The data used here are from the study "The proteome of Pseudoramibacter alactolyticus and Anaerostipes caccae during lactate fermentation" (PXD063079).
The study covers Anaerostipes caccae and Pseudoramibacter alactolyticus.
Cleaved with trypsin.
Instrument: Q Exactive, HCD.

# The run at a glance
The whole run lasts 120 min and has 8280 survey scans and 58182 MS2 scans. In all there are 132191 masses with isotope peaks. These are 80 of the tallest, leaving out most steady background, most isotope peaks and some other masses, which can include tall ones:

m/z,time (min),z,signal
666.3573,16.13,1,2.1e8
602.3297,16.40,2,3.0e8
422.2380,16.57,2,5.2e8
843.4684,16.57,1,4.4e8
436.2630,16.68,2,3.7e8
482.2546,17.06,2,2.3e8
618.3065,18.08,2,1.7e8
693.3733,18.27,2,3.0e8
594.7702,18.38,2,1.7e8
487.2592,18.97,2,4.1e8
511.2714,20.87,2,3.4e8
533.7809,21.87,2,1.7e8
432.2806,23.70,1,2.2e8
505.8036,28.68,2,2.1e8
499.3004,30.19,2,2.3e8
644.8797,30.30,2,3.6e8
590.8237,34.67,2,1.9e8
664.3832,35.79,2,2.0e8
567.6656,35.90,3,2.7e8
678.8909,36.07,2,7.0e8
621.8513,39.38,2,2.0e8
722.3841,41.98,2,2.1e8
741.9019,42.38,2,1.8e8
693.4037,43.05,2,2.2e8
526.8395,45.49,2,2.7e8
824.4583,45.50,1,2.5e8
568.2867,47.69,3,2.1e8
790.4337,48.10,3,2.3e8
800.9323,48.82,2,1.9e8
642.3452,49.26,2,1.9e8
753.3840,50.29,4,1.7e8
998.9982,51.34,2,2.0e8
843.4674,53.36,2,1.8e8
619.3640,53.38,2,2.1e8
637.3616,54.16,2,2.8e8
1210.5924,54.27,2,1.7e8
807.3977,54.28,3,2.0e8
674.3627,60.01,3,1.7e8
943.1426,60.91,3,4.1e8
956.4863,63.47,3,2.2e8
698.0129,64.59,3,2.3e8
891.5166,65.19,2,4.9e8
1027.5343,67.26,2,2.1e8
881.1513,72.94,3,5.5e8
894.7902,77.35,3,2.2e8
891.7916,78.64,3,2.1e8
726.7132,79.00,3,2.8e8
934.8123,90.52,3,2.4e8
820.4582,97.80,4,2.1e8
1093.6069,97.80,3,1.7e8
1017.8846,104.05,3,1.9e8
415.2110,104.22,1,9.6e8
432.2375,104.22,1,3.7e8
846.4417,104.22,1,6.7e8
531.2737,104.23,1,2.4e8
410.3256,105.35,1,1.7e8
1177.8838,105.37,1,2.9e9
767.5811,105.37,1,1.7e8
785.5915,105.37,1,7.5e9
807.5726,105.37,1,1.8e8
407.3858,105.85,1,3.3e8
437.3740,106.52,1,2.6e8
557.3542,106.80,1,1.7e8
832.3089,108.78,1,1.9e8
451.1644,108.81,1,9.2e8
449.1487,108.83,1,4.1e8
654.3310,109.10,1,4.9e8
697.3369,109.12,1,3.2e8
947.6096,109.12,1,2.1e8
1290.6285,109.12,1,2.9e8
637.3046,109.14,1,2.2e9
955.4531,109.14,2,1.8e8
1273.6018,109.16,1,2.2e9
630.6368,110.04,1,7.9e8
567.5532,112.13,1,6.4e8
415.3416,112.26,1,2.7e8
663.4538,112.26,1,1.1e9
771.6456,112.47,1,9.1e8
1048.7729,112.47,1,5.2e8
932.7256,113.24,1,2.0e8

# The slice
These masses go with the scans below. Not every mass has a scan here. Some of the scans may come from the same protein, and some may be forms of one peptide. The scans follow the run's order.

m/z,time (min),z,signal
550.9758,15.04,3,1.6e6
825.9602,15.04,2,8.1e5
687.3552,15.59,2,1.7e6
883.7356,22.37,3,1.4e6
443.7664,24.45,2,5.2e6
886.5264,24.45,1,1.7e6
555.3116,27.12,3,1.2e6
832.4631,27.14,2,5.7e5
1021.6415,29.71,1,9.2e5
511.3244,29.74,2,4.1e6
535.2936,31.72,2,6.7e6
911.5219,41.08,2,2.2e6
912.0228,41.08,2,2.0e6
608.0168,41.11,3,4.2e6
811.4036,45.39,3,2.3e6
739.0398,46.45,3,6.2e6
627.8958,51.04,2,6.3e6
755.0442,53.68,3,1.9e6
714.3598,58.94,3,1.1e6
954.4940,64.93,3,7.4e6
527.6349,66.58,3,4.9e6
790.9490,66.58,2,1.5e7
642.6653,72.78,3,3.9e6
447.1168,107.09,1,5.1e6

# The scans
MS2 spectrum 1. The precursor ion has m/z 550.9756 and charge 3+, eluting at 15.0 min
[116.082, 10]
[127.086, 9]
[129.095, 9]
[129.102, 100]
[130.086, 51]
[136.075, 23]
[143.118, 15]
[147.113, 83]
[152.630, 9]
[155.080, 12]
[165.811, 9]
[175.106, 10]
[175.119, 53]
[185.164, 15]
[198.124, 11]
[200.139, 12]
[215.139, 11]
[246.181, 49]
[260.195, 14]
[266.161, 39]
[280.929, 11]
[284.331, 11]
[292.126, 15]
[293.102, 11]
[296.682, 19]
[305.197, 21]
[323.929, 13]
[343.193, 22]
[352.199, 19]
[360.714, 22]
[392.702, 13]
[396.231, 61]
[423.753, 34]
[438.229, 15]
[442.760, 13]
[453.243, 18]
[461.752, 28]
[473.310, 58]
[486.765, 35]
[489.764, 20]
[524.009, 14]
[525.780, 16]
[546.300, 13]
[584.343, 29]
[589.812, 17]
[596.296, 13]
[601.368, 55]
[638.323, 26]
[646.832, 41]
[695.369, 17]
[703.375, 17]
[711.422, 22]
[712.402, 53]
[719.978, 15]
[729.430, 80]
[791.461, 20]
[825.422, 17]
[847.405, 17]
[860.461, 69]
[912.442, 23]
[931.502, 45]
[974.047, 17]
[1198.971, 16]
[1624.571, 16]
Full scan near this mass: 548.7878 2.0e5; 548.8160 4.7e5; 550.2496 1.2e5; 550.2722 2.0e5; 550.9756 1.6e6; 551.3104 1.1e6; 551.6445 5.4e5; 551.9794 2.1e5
Proposed peptides:
#1 HKKPTQAMQQGGIVK (prob. 99%)
Source protein: Large ribosomal subunit protein uL24 (rplX, E6MHL5)
Fragment ions: 129.102 is y1-H2O, 130.086 is y1-NH3, 147.113 is y1, 246.181 is y2, 266.161 is b2, 296.682 is b5^2+, 352.199 is b6-NH3^2+, 360.714 is b6^2+, 396.231 is b7^2+, 453.243 is b8-NH3^2+, 461.752 is b8^2+, 473.310 is y5, 525.780 is b9^2+, 584.343 is y6-NH3, 589.812 is b10^2+, 601.368 is y6, 638.323 is b12-NH3^2+, 646.832 is b12^2+, 703.375 is b13^2+, 712.402 is y7-NH3, 729.430 is y7, 791.461 is b7, 860.461 is y8, 931.502 is y9

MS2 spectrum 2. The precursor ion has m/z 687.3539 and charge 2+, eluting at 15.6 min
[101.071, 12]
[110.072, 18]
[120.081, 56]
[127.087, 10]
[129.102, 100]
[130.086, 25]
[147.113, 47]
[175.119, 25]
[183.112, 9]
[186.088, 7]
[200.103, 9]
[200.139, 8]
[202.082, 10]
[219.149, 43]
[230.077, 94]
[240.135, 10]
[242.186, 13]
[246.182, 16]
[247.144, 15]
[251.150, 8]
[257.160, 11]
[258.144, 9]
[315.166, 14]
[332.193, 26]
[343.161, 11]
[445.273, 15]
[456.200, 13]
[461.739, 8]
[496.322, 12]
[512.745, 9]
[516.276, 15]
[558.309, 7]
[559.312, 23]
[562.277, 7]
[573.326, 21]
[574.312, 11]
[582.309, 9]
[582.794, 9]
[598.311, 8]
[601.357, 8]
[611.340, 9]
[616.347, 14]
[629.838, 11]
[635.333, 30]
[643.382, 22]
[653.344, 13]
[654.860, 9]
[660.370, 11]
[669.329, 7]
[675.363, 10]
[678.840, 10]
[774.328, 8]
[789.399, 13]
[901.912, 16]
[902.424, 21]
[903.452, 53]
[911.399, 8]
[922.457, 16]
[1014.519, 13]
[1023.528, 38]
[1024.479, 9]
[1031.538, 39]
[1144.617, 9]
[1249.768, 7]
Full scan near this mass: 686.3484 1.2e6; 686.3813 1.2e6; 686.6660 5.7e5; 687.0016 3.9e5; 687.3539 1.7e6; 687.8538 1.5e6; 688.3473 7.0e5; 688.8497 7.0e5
Proposed peptides:
#1 DNIKNNTELGQK (prob. 99%)
Source protein: Adenylate kinase (adk, E6MHK5)
Fragment ions: 101.071 is Q immonium, 129.102 is y1-H2O, 130.086 is y1-NH3, 147.113 is y1, 202.082 is a2, 230.077 is b2, 257.160 is y2-H2O, 258.144 is y2-NH3, 315.166 is a3, 332.193 is y3, 343.161 is b3, 445.273 is y4, 512.745 is b9-H2O^2+, 516.276 is y9^2+, 574.312 is y5, 629.838 is y11^2+, 675.363 is y6, 678.840 is prec-NH3^2+, 789.399 is y7, 903.452 is y8, 1014.519 is y9-NH3, 1031.538 is y9, 1144.617 is y10

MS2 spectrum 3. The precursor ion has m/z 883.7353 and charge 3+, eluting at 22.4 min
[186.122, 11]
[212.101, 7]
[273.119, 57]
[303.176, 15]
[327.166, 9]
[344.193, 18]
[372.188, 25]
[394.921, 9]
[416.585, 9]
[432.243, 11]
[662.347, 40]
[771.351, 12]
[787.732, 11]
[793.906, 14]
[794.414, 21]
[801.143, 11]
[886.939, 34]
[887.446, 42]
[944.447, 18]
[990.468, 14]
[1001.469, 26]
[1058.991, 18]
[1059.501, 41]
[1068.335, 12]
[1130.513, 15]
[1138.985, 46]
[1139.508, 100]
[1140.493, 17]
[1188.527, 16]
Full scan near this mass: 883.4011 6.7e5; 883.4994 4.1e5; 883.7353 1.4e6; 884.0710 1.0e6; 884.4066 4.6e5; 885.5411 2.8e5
Proposed peptides:
#1 TGNVC(cam)DNDGETLVQRPDDSEATVR at M+1 (prob. 90%)
Source protein: Adenylate kinase (adk, E6MHK5)
Fragment ions: 273.119 is b3, 344.193 is a4, 372.188 is b4, 662.347 is y6, 793.906 is y14^2+, 794.414 is y14^2+ iso1, 886.939 is y16^2+, 887.446 is y16^2+ iso1, 944.447 is y17^2+, 1001.469 is y18^2+, 1058.991 is y19^2+, 1059.501 is y19^2+ iso1, 1130.513 is y20-NH3^2+, 1138.985 is y20^2+, 1188.527 is y21^2+

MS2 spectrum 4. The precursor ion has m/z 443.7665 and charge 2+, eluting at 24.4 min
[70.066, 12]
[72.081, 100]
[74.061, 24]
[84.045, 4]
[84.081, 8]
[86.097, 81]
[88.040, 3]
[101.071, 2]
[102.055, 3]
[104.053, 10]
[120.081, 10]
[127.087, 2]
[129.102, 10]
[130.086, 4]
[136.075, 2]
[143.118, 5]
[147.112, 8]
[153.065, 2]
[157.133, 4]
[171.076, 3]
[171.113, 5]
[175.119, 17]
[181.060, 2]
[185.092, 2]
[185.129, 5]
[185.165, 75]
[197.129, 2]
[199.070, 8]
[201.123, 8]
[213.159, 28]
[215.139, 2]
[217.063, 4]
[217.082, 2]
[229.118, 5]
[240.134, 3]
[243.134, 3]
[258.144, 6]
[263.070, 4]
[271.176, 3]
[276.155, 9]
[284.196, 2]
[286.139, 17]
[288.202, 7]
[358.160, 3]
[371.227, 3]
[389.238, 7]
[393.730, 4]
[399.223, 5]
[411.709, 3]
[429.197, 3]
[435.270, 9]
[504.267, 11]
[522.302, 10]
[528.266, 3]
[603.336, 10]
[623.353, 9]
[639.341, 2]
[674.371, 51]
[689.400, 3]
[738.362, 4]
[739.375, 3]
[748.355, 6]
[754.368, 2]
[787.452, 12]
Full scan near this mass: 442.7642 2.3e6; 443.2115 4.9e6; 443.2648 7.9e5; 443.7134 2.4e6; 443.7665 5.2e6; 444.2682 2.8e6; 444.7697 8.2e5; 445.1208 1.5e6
Proposed peptides:
#1 VLAVDLEK (prob. 99%)
Source protein: Large ribosomal subunit protein uL24 (rplX, E6MHL5)
Fragment ions: 72.081 is V immonium, 84.045 is E-H2O immonium, 84.081 is K-NH3 immonium, 86.097 is L/I immonium, 88.040 is D immonium, 102.055 is E immonium, 129.102 is y1-H2O, 130.086 is y1-NH3, 143.118 is internal AV-CO, 147.112 is y1, 157.133 is internal LA-CO, 171.113 is internal AV, 185.129 is internal LA, 185.165 is a2, 201.123 is internal DL-CO, 213.159 is b2, 215.139 is internal LE-CO, 229.118 is internal DL, 243.134 is internal LE, 258.144 is y2-H2O, 276.155 is y2, 284.196 is b3, 286.139 is internal AVD, 358.160 is internal DLE, 371.227 is y3-H2O, 389.238 is y3, 399.223 is internal LAVD, 504.267 is y4, 603.336 is y5, 674.371 is y6, 787.452 is y7

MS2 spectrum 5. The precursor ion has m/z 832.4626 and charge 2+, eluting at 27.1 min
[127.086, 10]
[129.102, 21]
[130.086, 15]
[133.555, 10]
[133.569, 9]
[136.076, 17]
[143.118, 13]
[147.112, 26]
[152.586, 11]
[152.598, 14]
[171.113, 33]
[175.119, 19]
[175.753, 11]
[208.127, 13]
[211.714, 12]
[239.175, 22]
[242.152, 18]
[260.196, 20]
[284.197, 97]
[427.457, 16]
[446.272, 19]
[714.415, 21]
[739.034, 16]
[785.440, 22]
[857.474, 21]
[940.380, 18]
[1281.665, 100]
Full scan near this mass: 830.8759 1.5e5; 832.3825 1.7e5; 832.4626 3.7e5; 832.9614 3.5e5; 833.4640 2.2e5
Proposed peptides:
#1 VALVPDHFAPNKDIK (prob. 99%)
Source protein: 3-isopropylmalate dehydratase large subunit (leuC, E6MGA0)
Fragment ions: 129.102 is y1-H2O, 130.086 is y1-NH3, 143.118 is a2, 147.112 is y1, 171.113 is b2, 260.196 is y2, 284.197 is b3, 714.415 is y6, 785.440 is y7, 1281.665 is y11

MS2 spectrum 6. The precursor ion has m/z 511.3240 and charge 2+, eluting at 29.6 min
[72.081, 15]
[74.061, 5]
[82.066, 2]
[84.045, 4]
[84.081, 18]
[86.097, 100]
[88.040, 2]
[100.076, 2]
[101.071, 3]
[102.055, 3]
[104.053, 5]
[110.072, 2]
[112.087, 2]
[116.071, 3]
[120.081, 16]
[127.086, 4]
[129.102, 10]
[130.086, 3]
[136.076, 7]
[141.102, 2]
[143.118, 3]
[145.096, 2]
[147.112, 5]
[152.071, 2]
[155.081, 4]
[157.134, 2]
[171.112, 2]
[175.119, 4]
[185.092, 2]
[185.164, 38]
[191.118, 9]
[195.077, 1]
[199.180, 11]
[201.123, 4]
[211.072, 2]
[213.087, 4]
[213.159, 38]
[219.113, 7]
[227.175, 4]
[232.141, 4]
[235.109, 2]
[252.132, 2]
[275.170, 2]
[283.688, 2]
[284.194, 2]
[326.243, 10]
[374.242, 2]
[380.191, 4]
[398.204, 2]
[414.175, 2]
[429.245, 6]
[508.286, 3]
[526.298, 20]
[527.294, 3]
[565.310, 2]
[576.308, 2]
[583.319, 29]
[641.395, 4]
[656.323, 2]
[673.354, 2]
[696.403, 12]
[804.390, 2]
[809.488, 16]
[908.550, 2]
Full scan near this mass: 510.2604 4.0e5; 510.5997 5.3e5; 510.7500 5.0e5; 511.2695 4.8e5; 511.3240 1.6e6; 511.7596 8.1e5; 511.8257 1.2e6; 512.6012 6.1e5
Proposed peptides:
#1 IVLLGPPGAGK (prob. 99%)
Source protein: Adenylate kinase (adk, E6MHK5)
Fragment ions: 72.081 is V immonium, 84.081 is K-NH3 immonium, 86.097 is L/I immonium, 127.086 is internal GP-CO, 129.102 is y1-H2O, 130.086 is y1-NH3, 143.118 is internal LG-CO, 147.112 is y1, 155.081 is internal GP, 171.112 is internal LG, 185.164 is a2, 199.180 is internal LL-CO, 213.159 is b2, 227.175 is internal LL, 252.132 is internal GPP, 275.170 is y3, 284.194 is internal LLG, 326.243 is b3, 380.191 is internal PPGAG, 429.245 is y5, 526.298 is y6, 583.319 is y7, 696.403 is y8, 809.488 is y9, 908.550 is y10

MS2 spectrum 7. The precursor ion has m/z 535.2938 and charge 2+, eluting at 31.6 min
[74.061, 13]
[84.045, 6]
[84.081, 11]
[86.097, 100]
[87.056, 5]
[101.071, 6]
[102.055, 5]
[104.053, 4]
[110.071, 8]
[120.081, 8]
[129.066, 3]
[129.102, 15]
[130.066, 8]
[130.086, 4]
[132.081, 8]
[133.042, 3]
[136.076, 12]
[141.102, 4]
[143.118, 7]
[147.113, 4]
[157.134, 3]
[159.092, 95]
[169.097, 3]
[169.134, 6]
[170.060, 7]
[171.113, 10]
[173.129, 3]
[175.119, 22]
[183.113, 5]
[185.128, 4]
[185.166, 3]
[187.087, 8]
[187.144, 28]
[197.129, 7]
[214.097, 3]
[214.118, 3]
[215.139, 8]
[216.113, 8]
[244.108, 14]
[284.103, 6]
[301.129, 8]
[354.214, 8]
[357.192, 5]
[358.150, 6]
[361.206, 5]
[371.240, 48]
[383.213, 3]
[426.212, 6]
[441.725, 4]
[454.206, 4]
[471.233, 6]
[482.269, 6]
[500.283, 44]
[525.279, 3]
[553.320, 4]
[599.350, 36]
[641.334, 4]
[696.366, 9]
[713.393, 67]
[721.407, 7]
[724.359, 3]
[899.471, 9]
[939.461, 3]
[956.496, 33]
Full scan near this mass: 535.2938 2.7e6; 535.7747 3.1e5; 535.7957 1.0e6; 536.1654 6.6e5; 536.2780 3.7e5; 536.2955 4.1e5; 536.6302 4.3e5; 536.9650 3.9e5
Proposed peptides: none found

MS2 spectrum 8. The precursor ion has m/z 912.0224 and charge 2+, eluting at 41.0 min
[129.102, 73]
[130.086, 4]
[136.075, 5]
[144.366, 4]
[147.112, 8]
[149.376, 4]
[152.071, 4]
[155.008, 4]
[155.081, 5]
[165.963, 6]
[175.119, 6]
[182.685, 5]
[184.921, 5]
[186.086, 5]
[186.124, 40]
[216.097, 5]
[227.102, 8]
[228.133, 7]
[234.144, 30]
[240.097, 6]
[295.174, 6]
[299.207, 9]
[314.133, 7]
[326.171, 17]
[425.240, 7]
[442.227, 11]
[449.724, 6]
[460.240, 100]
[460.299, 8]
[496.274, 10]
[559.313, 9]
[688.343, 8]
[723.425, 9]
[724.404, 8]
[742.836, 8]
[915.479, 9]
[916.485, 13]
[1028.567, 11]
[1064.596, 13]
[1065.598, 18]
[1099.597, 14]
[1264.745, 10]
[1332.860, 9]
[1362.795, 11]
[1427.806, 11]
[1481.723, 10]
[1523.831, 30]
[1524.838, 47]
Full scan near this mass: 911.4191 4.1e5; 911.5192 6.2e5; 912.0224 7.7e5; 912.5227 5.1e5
Proposed peptides:
#1 IGKPLDVALNIEVPESK at M+1 (prob. 99%)
Source protein: Adenylate kinase (adk, E6MHK5)
Fragment ions: 129.102 is y1-H2O, 130.086 is y1-NH3, 147.112 is y1, 234.144 is y2, 299.207 is b3, 314.133 is internal PES, 326.171 is internal PLD, 425.240 is internal PLDV, 442.227 is y4-H2O, 449.724 is y8-NH3^2+, 460.240 is y4, 496.274 is internal PLDVA, 559.313 is y5, 688.343 is y6, 915.479 is y8, 916.485 is y8 iso1, 1028.567 is y9, 1099.597 is y10, 1362.795 is b13, 1523.831 is y14, 1524.838 is y14 iso1

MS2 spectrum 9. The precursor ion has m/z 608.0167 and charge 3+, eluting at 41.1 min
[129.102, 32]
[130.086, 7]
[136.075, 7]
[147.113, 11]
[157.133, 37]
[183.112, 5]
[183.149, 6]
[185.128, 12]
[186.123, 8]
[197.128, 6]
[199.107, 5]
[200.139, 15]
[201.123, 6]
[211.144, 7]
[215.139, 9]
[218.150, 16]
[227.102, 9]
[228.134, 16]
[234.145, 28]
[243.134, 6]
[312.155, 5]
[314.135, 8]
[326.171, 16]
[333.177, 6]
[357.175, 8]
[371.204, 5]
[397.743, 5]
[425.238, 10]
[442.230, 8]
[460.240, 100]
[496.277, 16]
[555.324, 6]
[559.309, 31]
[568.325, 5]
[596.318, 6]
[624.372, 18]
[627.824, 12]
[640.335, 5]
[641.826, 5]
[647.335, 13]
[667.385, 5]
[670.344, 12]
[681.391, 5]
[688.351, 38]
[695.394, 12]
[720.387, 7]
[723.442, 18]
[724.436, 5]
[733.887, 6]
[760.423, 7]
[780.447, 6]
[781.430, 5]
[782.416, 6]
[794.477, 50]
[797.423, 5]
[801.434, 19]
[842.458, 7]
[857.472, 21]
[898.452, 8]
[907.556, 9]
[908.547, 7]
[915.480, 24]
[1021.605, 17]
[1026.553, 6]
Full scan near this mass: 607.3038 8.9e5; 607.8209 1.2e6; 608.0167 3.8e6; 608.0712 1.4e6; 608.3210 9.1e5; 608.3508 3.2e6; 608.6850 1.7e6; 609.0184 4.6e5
Proposed peptides:
#1 IGKPLDVALNIEVPESK (prob. 99%)
Source protein: Adenylate kinase (adk, E6MHK5)
Fragment ions: 129.102 is y1-H2O, 130.086 is y1-NH3, 147.113 is y1, 157.133 is internal AL-CO, 183.149 is internal PL-CO, 185.128 is internal AL, 186.123 is internal GK, 197.128 is internal VP, 199.107 is internal PE-CO, 200.139 is internal LN-CO, 211.144 is internal PL, 215.139 is internal IE-CO, 227.102 is internal PE, 228.134 is internal LN, 234.145 is y2, 243.134 is internal IE, 314.135 is internal PES, 326.171 is internal PLD, 357.175 is internal NIE, 397.743 is b8^2+, 425.238 is internal PLDV, 442.230 is y4-H2O, 460.240 is y4, 496.277 is internal PLDVA, 559.309 is y5, 624.372 is b6, 670.344 is y6-H2O, 688.351 is y6, 723.442 is b7, 794.477 is b8, 801.434 is y7, 898.452 is y8-NH3, 907.556 is b9, 915.480 is y8, 1021.605 is b10

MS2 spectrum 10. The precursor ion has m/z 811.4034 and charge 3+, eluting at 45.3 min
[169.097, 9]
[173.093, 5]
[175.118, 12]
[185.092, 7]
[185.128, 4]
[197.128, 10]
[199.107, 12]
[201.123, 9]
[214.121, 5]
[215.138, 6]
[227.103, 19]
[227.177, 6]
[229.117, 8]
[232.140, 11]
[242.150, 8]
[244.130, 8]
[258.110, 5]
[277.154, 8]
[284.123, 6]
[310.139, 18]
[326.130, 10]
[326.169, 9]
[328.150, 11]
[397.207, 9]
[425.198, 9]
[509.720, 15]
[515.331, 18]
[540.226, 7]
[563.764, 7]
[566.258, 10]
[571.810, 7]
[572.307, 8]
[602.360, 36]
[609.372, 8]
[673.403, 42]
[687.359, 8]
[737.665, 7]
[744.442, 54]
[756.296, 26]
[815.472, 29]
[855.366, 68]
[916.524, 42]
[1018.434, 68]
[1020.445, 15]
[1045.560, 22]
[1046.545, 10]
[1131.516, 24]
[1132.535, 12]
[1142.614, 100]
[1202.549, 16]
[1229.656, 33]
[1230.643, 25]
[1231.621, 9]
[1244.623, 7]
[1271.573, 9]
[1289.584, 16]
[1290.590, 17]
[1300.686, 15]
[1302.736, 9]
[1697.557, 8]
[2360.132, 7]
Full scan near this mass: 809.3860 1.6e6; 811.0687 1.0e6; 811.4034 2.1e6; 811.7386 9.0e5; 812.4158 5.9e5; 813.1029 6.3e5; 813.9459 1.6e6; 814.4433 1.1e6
Proposed peptides:
#1 MGHVDSEVYLASPETAAASAVLGR at M+1 (prob. 99%)
Source protein: 3-isopropylmalate dehydratase large subunit (leuC, E6MGA0)
Fragment ions: 173.093 is internal TA, 175.118 is y1, 185.092 is internal SP, 185.128 is internal LA, 199.107 is internal PE-CO, 201.123 is internal EV-CO, 214.121 is internal AAA, 227.103 is internal PE, 229.117 is internal EV, 232.140 is y2, 244.130 is internal TAA, 277.154 is internal YL, 310.139 is internal PET-H2O, 326.130 is b3, 328.150 is internal PET, 425.198 is b4, 509.720 is b9^2+, 515.331 is y5, 540.226 is b5, 566.258 is b10^2+, 571.810 is y12^2+, 572.307 is y12^2+ iso1, 602.360 is y6, 673.403 is y7, 744.442 is y8, 756.296 is b7, 815.472 is y9, 855.366 is b8, 916.524 is y10, 1018.434 is b9, 1045.560 is y11, 1131.516 is b10, 1142.614 is y12, 1202.549 is b11, 1229.656 is y13, 1271.573 is b12-H2O, 1289.584 is b12, 1290.590 is b12 iso1, 1300.686 is y14

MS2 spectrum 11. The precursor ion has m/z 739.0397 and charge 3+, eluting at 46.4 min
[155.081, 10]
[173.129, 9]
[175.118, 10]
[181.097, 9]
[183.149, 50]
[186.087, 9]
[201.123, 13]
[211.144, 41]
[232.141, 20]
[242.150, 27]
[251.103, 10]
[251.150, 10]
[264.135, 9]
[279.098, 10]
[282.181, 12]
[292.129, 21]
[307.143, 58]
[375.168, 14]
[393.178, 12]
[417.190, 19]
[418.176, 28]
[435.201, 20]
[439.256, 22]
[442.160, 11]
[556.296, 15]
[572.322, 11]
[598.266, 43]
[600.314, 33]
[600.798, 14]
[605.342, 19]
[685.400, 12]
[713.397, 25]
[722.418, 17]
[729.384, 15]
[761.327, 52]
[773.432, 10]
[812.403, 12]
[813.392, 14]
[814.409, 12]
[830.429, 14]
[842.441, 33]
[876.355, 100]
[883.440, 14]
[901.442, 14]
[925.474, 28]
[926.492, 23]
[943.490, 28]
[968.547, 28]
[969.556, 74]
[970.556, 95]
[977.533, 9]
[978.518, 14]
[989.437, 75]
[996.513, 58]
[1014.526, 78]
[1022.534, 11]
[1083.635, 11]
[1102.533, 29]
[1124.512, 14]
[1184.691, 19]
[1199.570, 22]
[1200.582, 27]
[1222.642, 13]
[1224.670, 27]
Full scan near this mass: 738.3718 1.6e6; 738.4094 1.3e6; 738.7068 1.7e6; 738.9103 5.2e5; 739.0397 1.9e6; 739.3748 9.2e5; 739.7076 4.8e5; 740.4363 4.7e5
Proposed peptides:
#1 LSVYHLETAPLIDYYQC(cam)K at M+2 (prob. 99%)
Source protein: Adenylate kinase (adk, E6MHK5)
Fragment ions: 173.129 is a2, 183.149 is internal PL-CO, 201.123 is b2, 211.144 is internal PL, 251.103 is internal DY-CO, 251.150 is internal HL, 264.135 is internal YQ-CO, 279.098 is internal DY, 282.181 is b3-H2O, 292.129 is internal YQ, 307.143 is y2, 417.190 is y3-H2O, 418.176 is y3-NH3, 435.201 is y3, 439.256 is internal PLID, 442.160 is internal DYY, 556.296 is b10^2+, 572.322 is a5, 598.266 is y4, 600.314 is b5, 685.400 is a6, 713.397 is b6, 761.327 is y5, 842.441 is b7, 876.355 is y6, 925.474 is b8-H2O, 943.490 is b8, 989.437 is y7, 996.513 is b9-H2O, 1014.526 is b9, 1102.533 is y8, 1199.570 is y9, 1200.582 is y9 iso1, 1224.670 is b11

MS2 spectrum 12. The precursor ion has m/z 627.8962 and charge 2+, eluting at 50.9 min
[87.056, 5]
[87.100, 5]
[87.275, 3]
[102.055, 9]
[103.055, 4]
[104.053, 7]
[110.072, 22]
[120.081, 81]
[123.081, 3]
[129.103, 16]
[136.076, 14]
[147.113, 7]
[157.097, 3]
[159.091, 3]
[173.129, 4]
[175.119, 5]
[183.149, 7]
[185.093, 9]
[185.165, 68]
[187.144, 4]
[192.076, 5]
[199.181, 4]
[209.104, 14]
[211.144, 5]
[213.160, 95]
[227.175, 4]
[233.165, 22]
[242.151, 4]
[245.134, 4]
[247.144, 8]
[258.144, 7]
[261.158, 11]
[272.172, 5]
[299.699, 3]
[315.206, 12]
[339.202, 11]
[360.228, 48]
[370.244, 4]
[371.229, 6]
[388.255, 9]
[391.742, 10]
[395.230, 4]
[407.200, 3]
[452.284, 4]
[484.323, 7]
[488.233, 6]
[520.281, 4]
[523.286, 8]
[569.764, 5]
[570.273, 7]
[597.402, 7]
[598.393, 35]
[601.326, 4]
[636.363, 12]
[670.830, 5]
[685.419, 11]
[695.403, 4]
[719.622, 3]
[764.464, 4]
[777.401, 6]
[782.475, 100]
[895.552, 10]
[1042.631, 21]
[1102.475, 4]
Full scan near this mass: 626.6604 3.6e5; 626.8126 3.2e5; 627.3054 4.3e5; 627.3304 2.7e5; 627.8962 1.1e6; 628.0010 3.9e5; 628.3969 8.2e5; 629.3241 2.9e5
Proposed peptides:
#1 IVFLPSPIQLK (prob. 99%)
Source protein: alanine transaminase (HMP0721_0056, E6MDH4)
Fragment ions: 120.081 is F immonium, 129.103 is y1-H2O, 147.113 is y1, 157.097 is internal PS-CO, 183.149 is internal LP-CO, 185.093 is internal PS, 185.165 is a2, 211.144 is internal LP, 213.160 is b2, 233.165 is internal FL-CO, 242.151 is internal IQ, 247.144 is internal VF, 261.158 is internal FL, 299.699 is y5^2+, 339.202 is internal PIQ, 360.228 is b3, 370.244 is y3-H2O, 371.229 is y3-NH3, 388.255 is y3, 391.742 is y7^2+, 395.230 is internal LPSP, 452.284 is internal PIQL, 523.286 is internal PSPIQ, 598.393 is y5, 685.419 is y6, 764.464 is y7-H2O, 782.475 is y7, 895.552 is y8, 1042.631 is y9

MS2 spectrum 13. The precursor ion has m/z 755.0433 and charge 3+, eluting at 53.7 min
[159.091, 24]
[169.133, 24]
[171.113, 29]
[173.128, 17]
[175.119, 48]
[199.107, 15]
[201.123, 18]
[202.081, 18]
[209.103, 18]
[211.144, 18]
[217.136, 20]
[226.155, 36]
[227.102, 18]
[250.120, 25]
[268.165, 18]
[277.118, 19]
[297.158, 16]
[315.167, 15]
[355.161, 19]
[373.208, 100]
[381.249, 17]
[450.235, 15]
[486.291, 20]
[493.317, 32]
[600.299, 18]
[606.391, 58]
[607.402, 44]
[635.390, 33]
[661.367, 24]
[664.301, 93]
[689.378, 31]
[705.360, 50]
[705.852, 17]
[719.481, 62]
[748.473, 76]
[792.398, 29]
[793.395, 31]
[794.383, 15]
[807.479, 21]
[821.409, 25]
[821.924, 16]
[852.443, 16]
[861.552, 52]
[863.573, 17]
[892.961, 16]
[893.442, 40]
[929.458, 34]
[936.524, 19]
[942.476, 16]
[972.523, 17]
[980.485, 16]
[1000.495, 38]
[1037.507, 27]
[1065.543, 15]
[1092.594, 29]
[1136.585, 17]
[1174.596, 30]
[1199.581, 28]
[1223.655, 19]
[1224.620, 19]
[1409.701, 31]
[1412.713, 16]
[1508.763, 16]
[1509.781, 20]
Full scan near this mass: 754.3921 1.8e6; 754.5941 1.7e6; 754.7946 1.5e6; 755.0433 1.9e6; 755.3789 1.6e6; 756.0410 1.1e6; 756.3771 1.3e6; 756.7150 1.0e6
Proposed peptides:
#1 ISNYFEVGEMGVEHALLPEK at M+1 (prob. 99%)
Source protein: 3-isopropylmalate dehydratase large subunit (leuC, E6MGA0)
Fragment ions: 173.128 is a2, 201.123 is b2, 297.158 is b3-H2O, 315.167 is b3, 373.208 is y3, 486.291 is y4, 705.360 is y13^2+, 807.479 is y7, 892.961 is y16^2+, 936.524 is y8, 1092.594 is y10, 1223.655 is y11, 1409.701 is y13, 1508.763 is y14

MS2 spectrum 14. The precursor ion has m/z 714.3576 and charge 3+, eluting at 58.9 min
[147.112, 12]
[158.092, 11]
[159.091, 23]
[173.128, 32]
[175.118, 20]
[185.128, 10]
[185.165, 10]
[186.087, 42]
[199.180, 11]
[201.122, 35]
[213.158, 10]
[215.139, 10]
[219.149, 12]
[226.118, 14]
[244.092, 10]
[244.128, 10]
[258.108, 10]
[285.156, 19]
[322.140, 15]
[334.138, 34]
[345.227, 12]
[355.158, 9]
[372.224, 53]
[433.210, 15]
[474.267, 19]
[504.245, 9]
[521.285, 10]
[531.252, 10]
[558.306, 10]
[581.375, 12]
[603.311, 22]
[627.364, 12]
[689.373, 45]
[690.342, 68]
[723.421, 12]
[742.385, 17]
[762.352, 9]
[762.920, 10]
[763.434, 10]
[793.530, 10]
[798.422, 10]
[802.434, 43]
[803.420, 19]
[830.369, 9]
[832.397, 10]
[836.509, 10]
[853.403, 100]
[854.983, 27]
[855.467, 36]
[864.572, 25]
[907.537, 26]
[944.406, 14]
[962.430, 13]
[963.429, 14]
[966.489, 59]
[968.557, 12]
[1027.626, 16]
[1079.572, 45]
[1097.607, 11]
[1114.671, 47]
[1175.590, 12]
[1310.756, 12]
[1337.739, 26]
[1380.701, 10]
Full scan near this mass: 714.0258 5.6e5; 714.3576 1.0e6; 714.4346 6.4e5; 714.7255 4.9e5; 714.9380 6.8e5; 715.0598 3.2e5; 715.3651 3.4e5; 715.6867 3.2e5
Proposed peptides:
#1 QEGFIDASNVLLYSEELGR at M+1 (prob. 99%)
Source protein: Large ribosomal subunit protein uL24 (rplX, E6MHL5)
Fragment ions: 158.092 is y1-NH3, 175.118 is y1, 258.108 is b2, 334.138 is internal EGF, 345.227 is y3, 433.210 is internal GFID, 474.267 is y4, 603.311 is y5, 690.342 is y6, 830.369 is b8-H2O, 853.403 is y7, 944.406 is b9-H2O, 962.430 is b9, 963.429 is b9 iso1, 966.489 is y8, 1079.572 is y9

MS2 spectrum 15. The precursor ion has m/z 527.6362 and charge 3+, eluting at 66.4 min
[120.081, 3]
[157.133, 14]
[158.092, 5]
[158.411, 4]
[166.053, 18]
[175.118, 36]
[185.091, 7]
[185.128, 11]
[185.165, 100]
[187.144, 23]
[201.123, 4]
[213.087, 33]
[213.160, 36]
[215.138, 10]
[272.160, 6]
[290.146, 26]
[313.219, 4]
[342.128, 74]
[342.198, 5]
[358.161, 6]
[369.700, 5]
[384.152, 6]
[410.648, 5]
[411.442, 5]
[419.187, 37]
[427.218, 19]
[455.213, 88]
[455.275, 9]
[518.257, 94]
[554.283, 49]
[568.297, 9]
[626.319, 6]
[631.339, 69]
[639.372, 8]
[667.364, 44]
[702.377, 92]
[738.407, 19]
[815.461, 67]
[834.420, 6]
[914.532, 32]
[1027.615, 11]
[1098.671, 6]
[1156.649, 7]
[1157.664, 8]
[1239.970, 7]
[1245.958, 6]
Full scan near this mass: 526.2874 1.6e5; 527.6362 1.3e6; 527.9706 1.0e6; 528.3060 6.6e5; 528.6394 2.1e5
Proposed peptides:
#1 LVPDELVIALVEDR (prob. 99%)
Source protein: Adenylate kinase (adk, E6MHK5)
Fragment ions: 157.133 is internal IA-CO, 158.092 is y1-NH3, 175.118 is y1, 185.091 is internal PD-CO, 185.128 is internal IA, 185.165 is a2, 213.087 is internal PD, 213.160 is b2, 290.146 is y2, 342.128 is internal PDE, 358.161 is internal DEL, 419.187 is y3, 455.213 is internal PDEL, 518.257 is y4, 554.283 is b5, 631.339 is y5, 639.372 is a6, 667.364 is b6, 702.377 is y6, 815.461 is y7, 914.532 is y8, 1027.615 is y9, 1156.649 is y10

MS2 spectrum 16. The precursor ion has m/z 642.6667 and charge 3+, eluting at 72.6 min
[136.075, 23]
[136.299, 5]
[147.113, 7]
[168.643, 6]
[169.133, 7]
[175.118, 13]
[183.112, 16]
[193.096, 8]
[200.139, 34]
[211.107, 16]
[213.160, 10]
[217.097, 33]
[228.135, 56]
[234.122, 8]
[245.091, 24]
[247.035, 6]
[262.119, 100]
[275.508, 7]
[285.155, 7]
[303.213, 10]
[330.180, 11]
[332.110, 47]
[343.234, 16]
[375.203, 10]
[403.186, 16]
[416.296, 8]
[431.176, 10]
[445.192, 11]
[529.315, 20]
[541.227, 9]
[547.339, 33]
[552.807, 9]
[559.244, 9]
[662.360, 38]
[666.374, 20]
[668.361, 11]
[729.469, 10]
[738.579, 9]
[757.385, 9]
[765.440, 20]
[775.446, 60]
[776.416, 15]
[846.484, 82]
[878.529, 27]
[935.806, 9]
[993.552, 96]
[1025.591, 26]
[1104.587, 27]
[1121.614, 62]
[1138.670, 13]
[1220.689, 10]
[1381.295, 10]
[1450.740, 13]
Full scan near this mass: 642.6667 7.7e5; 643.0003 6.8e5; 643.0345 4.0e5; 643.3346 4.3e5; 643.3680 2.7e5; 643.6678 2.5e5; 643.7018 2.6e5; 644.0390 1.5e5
Proposed peptides:
#1 FNITDDVQFALDMLKR (prob. 99%)
Source protein: alanine transaminase (HMP0721_0056, E6MDH4)
Fragment ions: 175.118 is y1, 200.139 is y3-NH3^2+, 228.135 is internal NI, 234.122 is a2, 245.091 is b2-NH3, 262.119 is b2, 303.213 is y2, 332.110 is internal TDD, 375.203 is b3, 416.296 is y3, 431.176 is internal TDDV, 445.192 is internal ITDD, 547.339 is y4, 552.807 is y9-NH3^2+, 662.360 is y5, 668.361 is y11^2+, 775.446 is y6, 846.484 is y7, 993.552 is y8, 1104.587 is y9-NH3, 1121.614 is y9, 1220.689 is y10, 1450.740 is y12

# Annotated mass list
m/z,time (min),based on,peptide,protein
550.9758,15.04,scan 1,HKKPTQAMQQGGIVK,rplX
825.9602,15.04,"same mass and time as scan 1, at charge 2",HKKPTQAMQQGGIVK,rplX
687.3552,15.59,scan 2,DNIKNNTELGQK,adk
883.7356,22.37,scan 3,TGNVC(cam)DNDGETLVQRPDDSEATVR at M+1,adk
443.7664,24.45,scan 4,VLAVDLEK,rplX
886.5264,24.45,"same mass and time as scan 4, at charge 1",VLAVDLEK,rplX
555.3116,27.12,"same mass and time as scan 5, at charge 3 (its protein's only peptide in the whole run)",VALVPDHFAPNKDIK,leuC (rests on one peptide)
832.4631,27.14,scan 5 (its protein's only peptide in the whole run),VALVPDHFAPNKDIK,leuC (rests on one peptide)
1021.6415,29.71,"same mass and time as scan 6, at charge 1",IVLLGPPGAGK,adk
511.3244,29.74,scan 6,IVLLGPPGAGK,adk
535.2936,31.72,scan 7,unlabelled,-
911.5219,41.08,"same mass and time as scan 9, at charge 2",IGKPLDVALNIEVPESK,adk
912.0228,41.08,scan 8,IGKPLDVALNIEVPESK at M+1,adk
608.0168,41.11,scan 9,IGKPLDVALNIEVPESK,adk
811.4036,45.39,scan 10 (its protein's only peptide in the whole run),MGHVDSEVYLASPETAAASAVLGR at M+1,leuC (rests on one peptide)
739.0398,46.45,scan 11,LSVYHLETAPLIDYYQC(cam)K at M+2,adk
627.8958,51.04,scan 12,IVFLPSPIQLK,alanine transaminase (E6MDH4)
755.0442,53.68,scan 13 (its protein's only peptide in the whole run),ISNYFEVGEMGVEHALLPEK at M+1,leuC (rests on one peptide)
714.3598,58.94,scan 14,QEGFIDASNVLLYSEELGR at M+1,rplX
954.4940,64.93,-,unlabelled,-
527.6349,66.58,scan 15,LVPDELVIALVEDR,adk
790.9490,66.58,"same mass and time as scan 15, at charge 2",LVPDELVIALVEDR,adk
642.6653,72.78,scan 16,FNITDDVQFALDMLKR,alanine transaminase (E6MDH4)
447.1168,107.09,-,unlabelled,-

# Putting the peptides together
- Scans 1, 4 and 14: 3 peptides of Large ribosomal subunit protein uL24 (rplX, E6MHL5). These scans cover residues 27-34 and 48-81 of its 107 residues.
- Scans 2, 3, 6, 8, 9, 11 and 15: 6 peptides of Adenylate kinase (adk, E6MHK5). These scans cover residues 11-21, 45-56, 66-79, 111-127, 154-177 and 180-197 of its 224 residues.
- Scans 5, 10 and 13: 3 peptides of 3-isopropylmalate dehydratase large subunit (leuC, E6MGA0). These scans cover residues 60-74, 91-110 and 390-413 of its 420 residues.
- Scans 12 and 16: 2 peptides of alanine transaminase (HMP0721_0056, E6MDH4). These scans cover residues 343-358 and 379-389 of its 405 residues.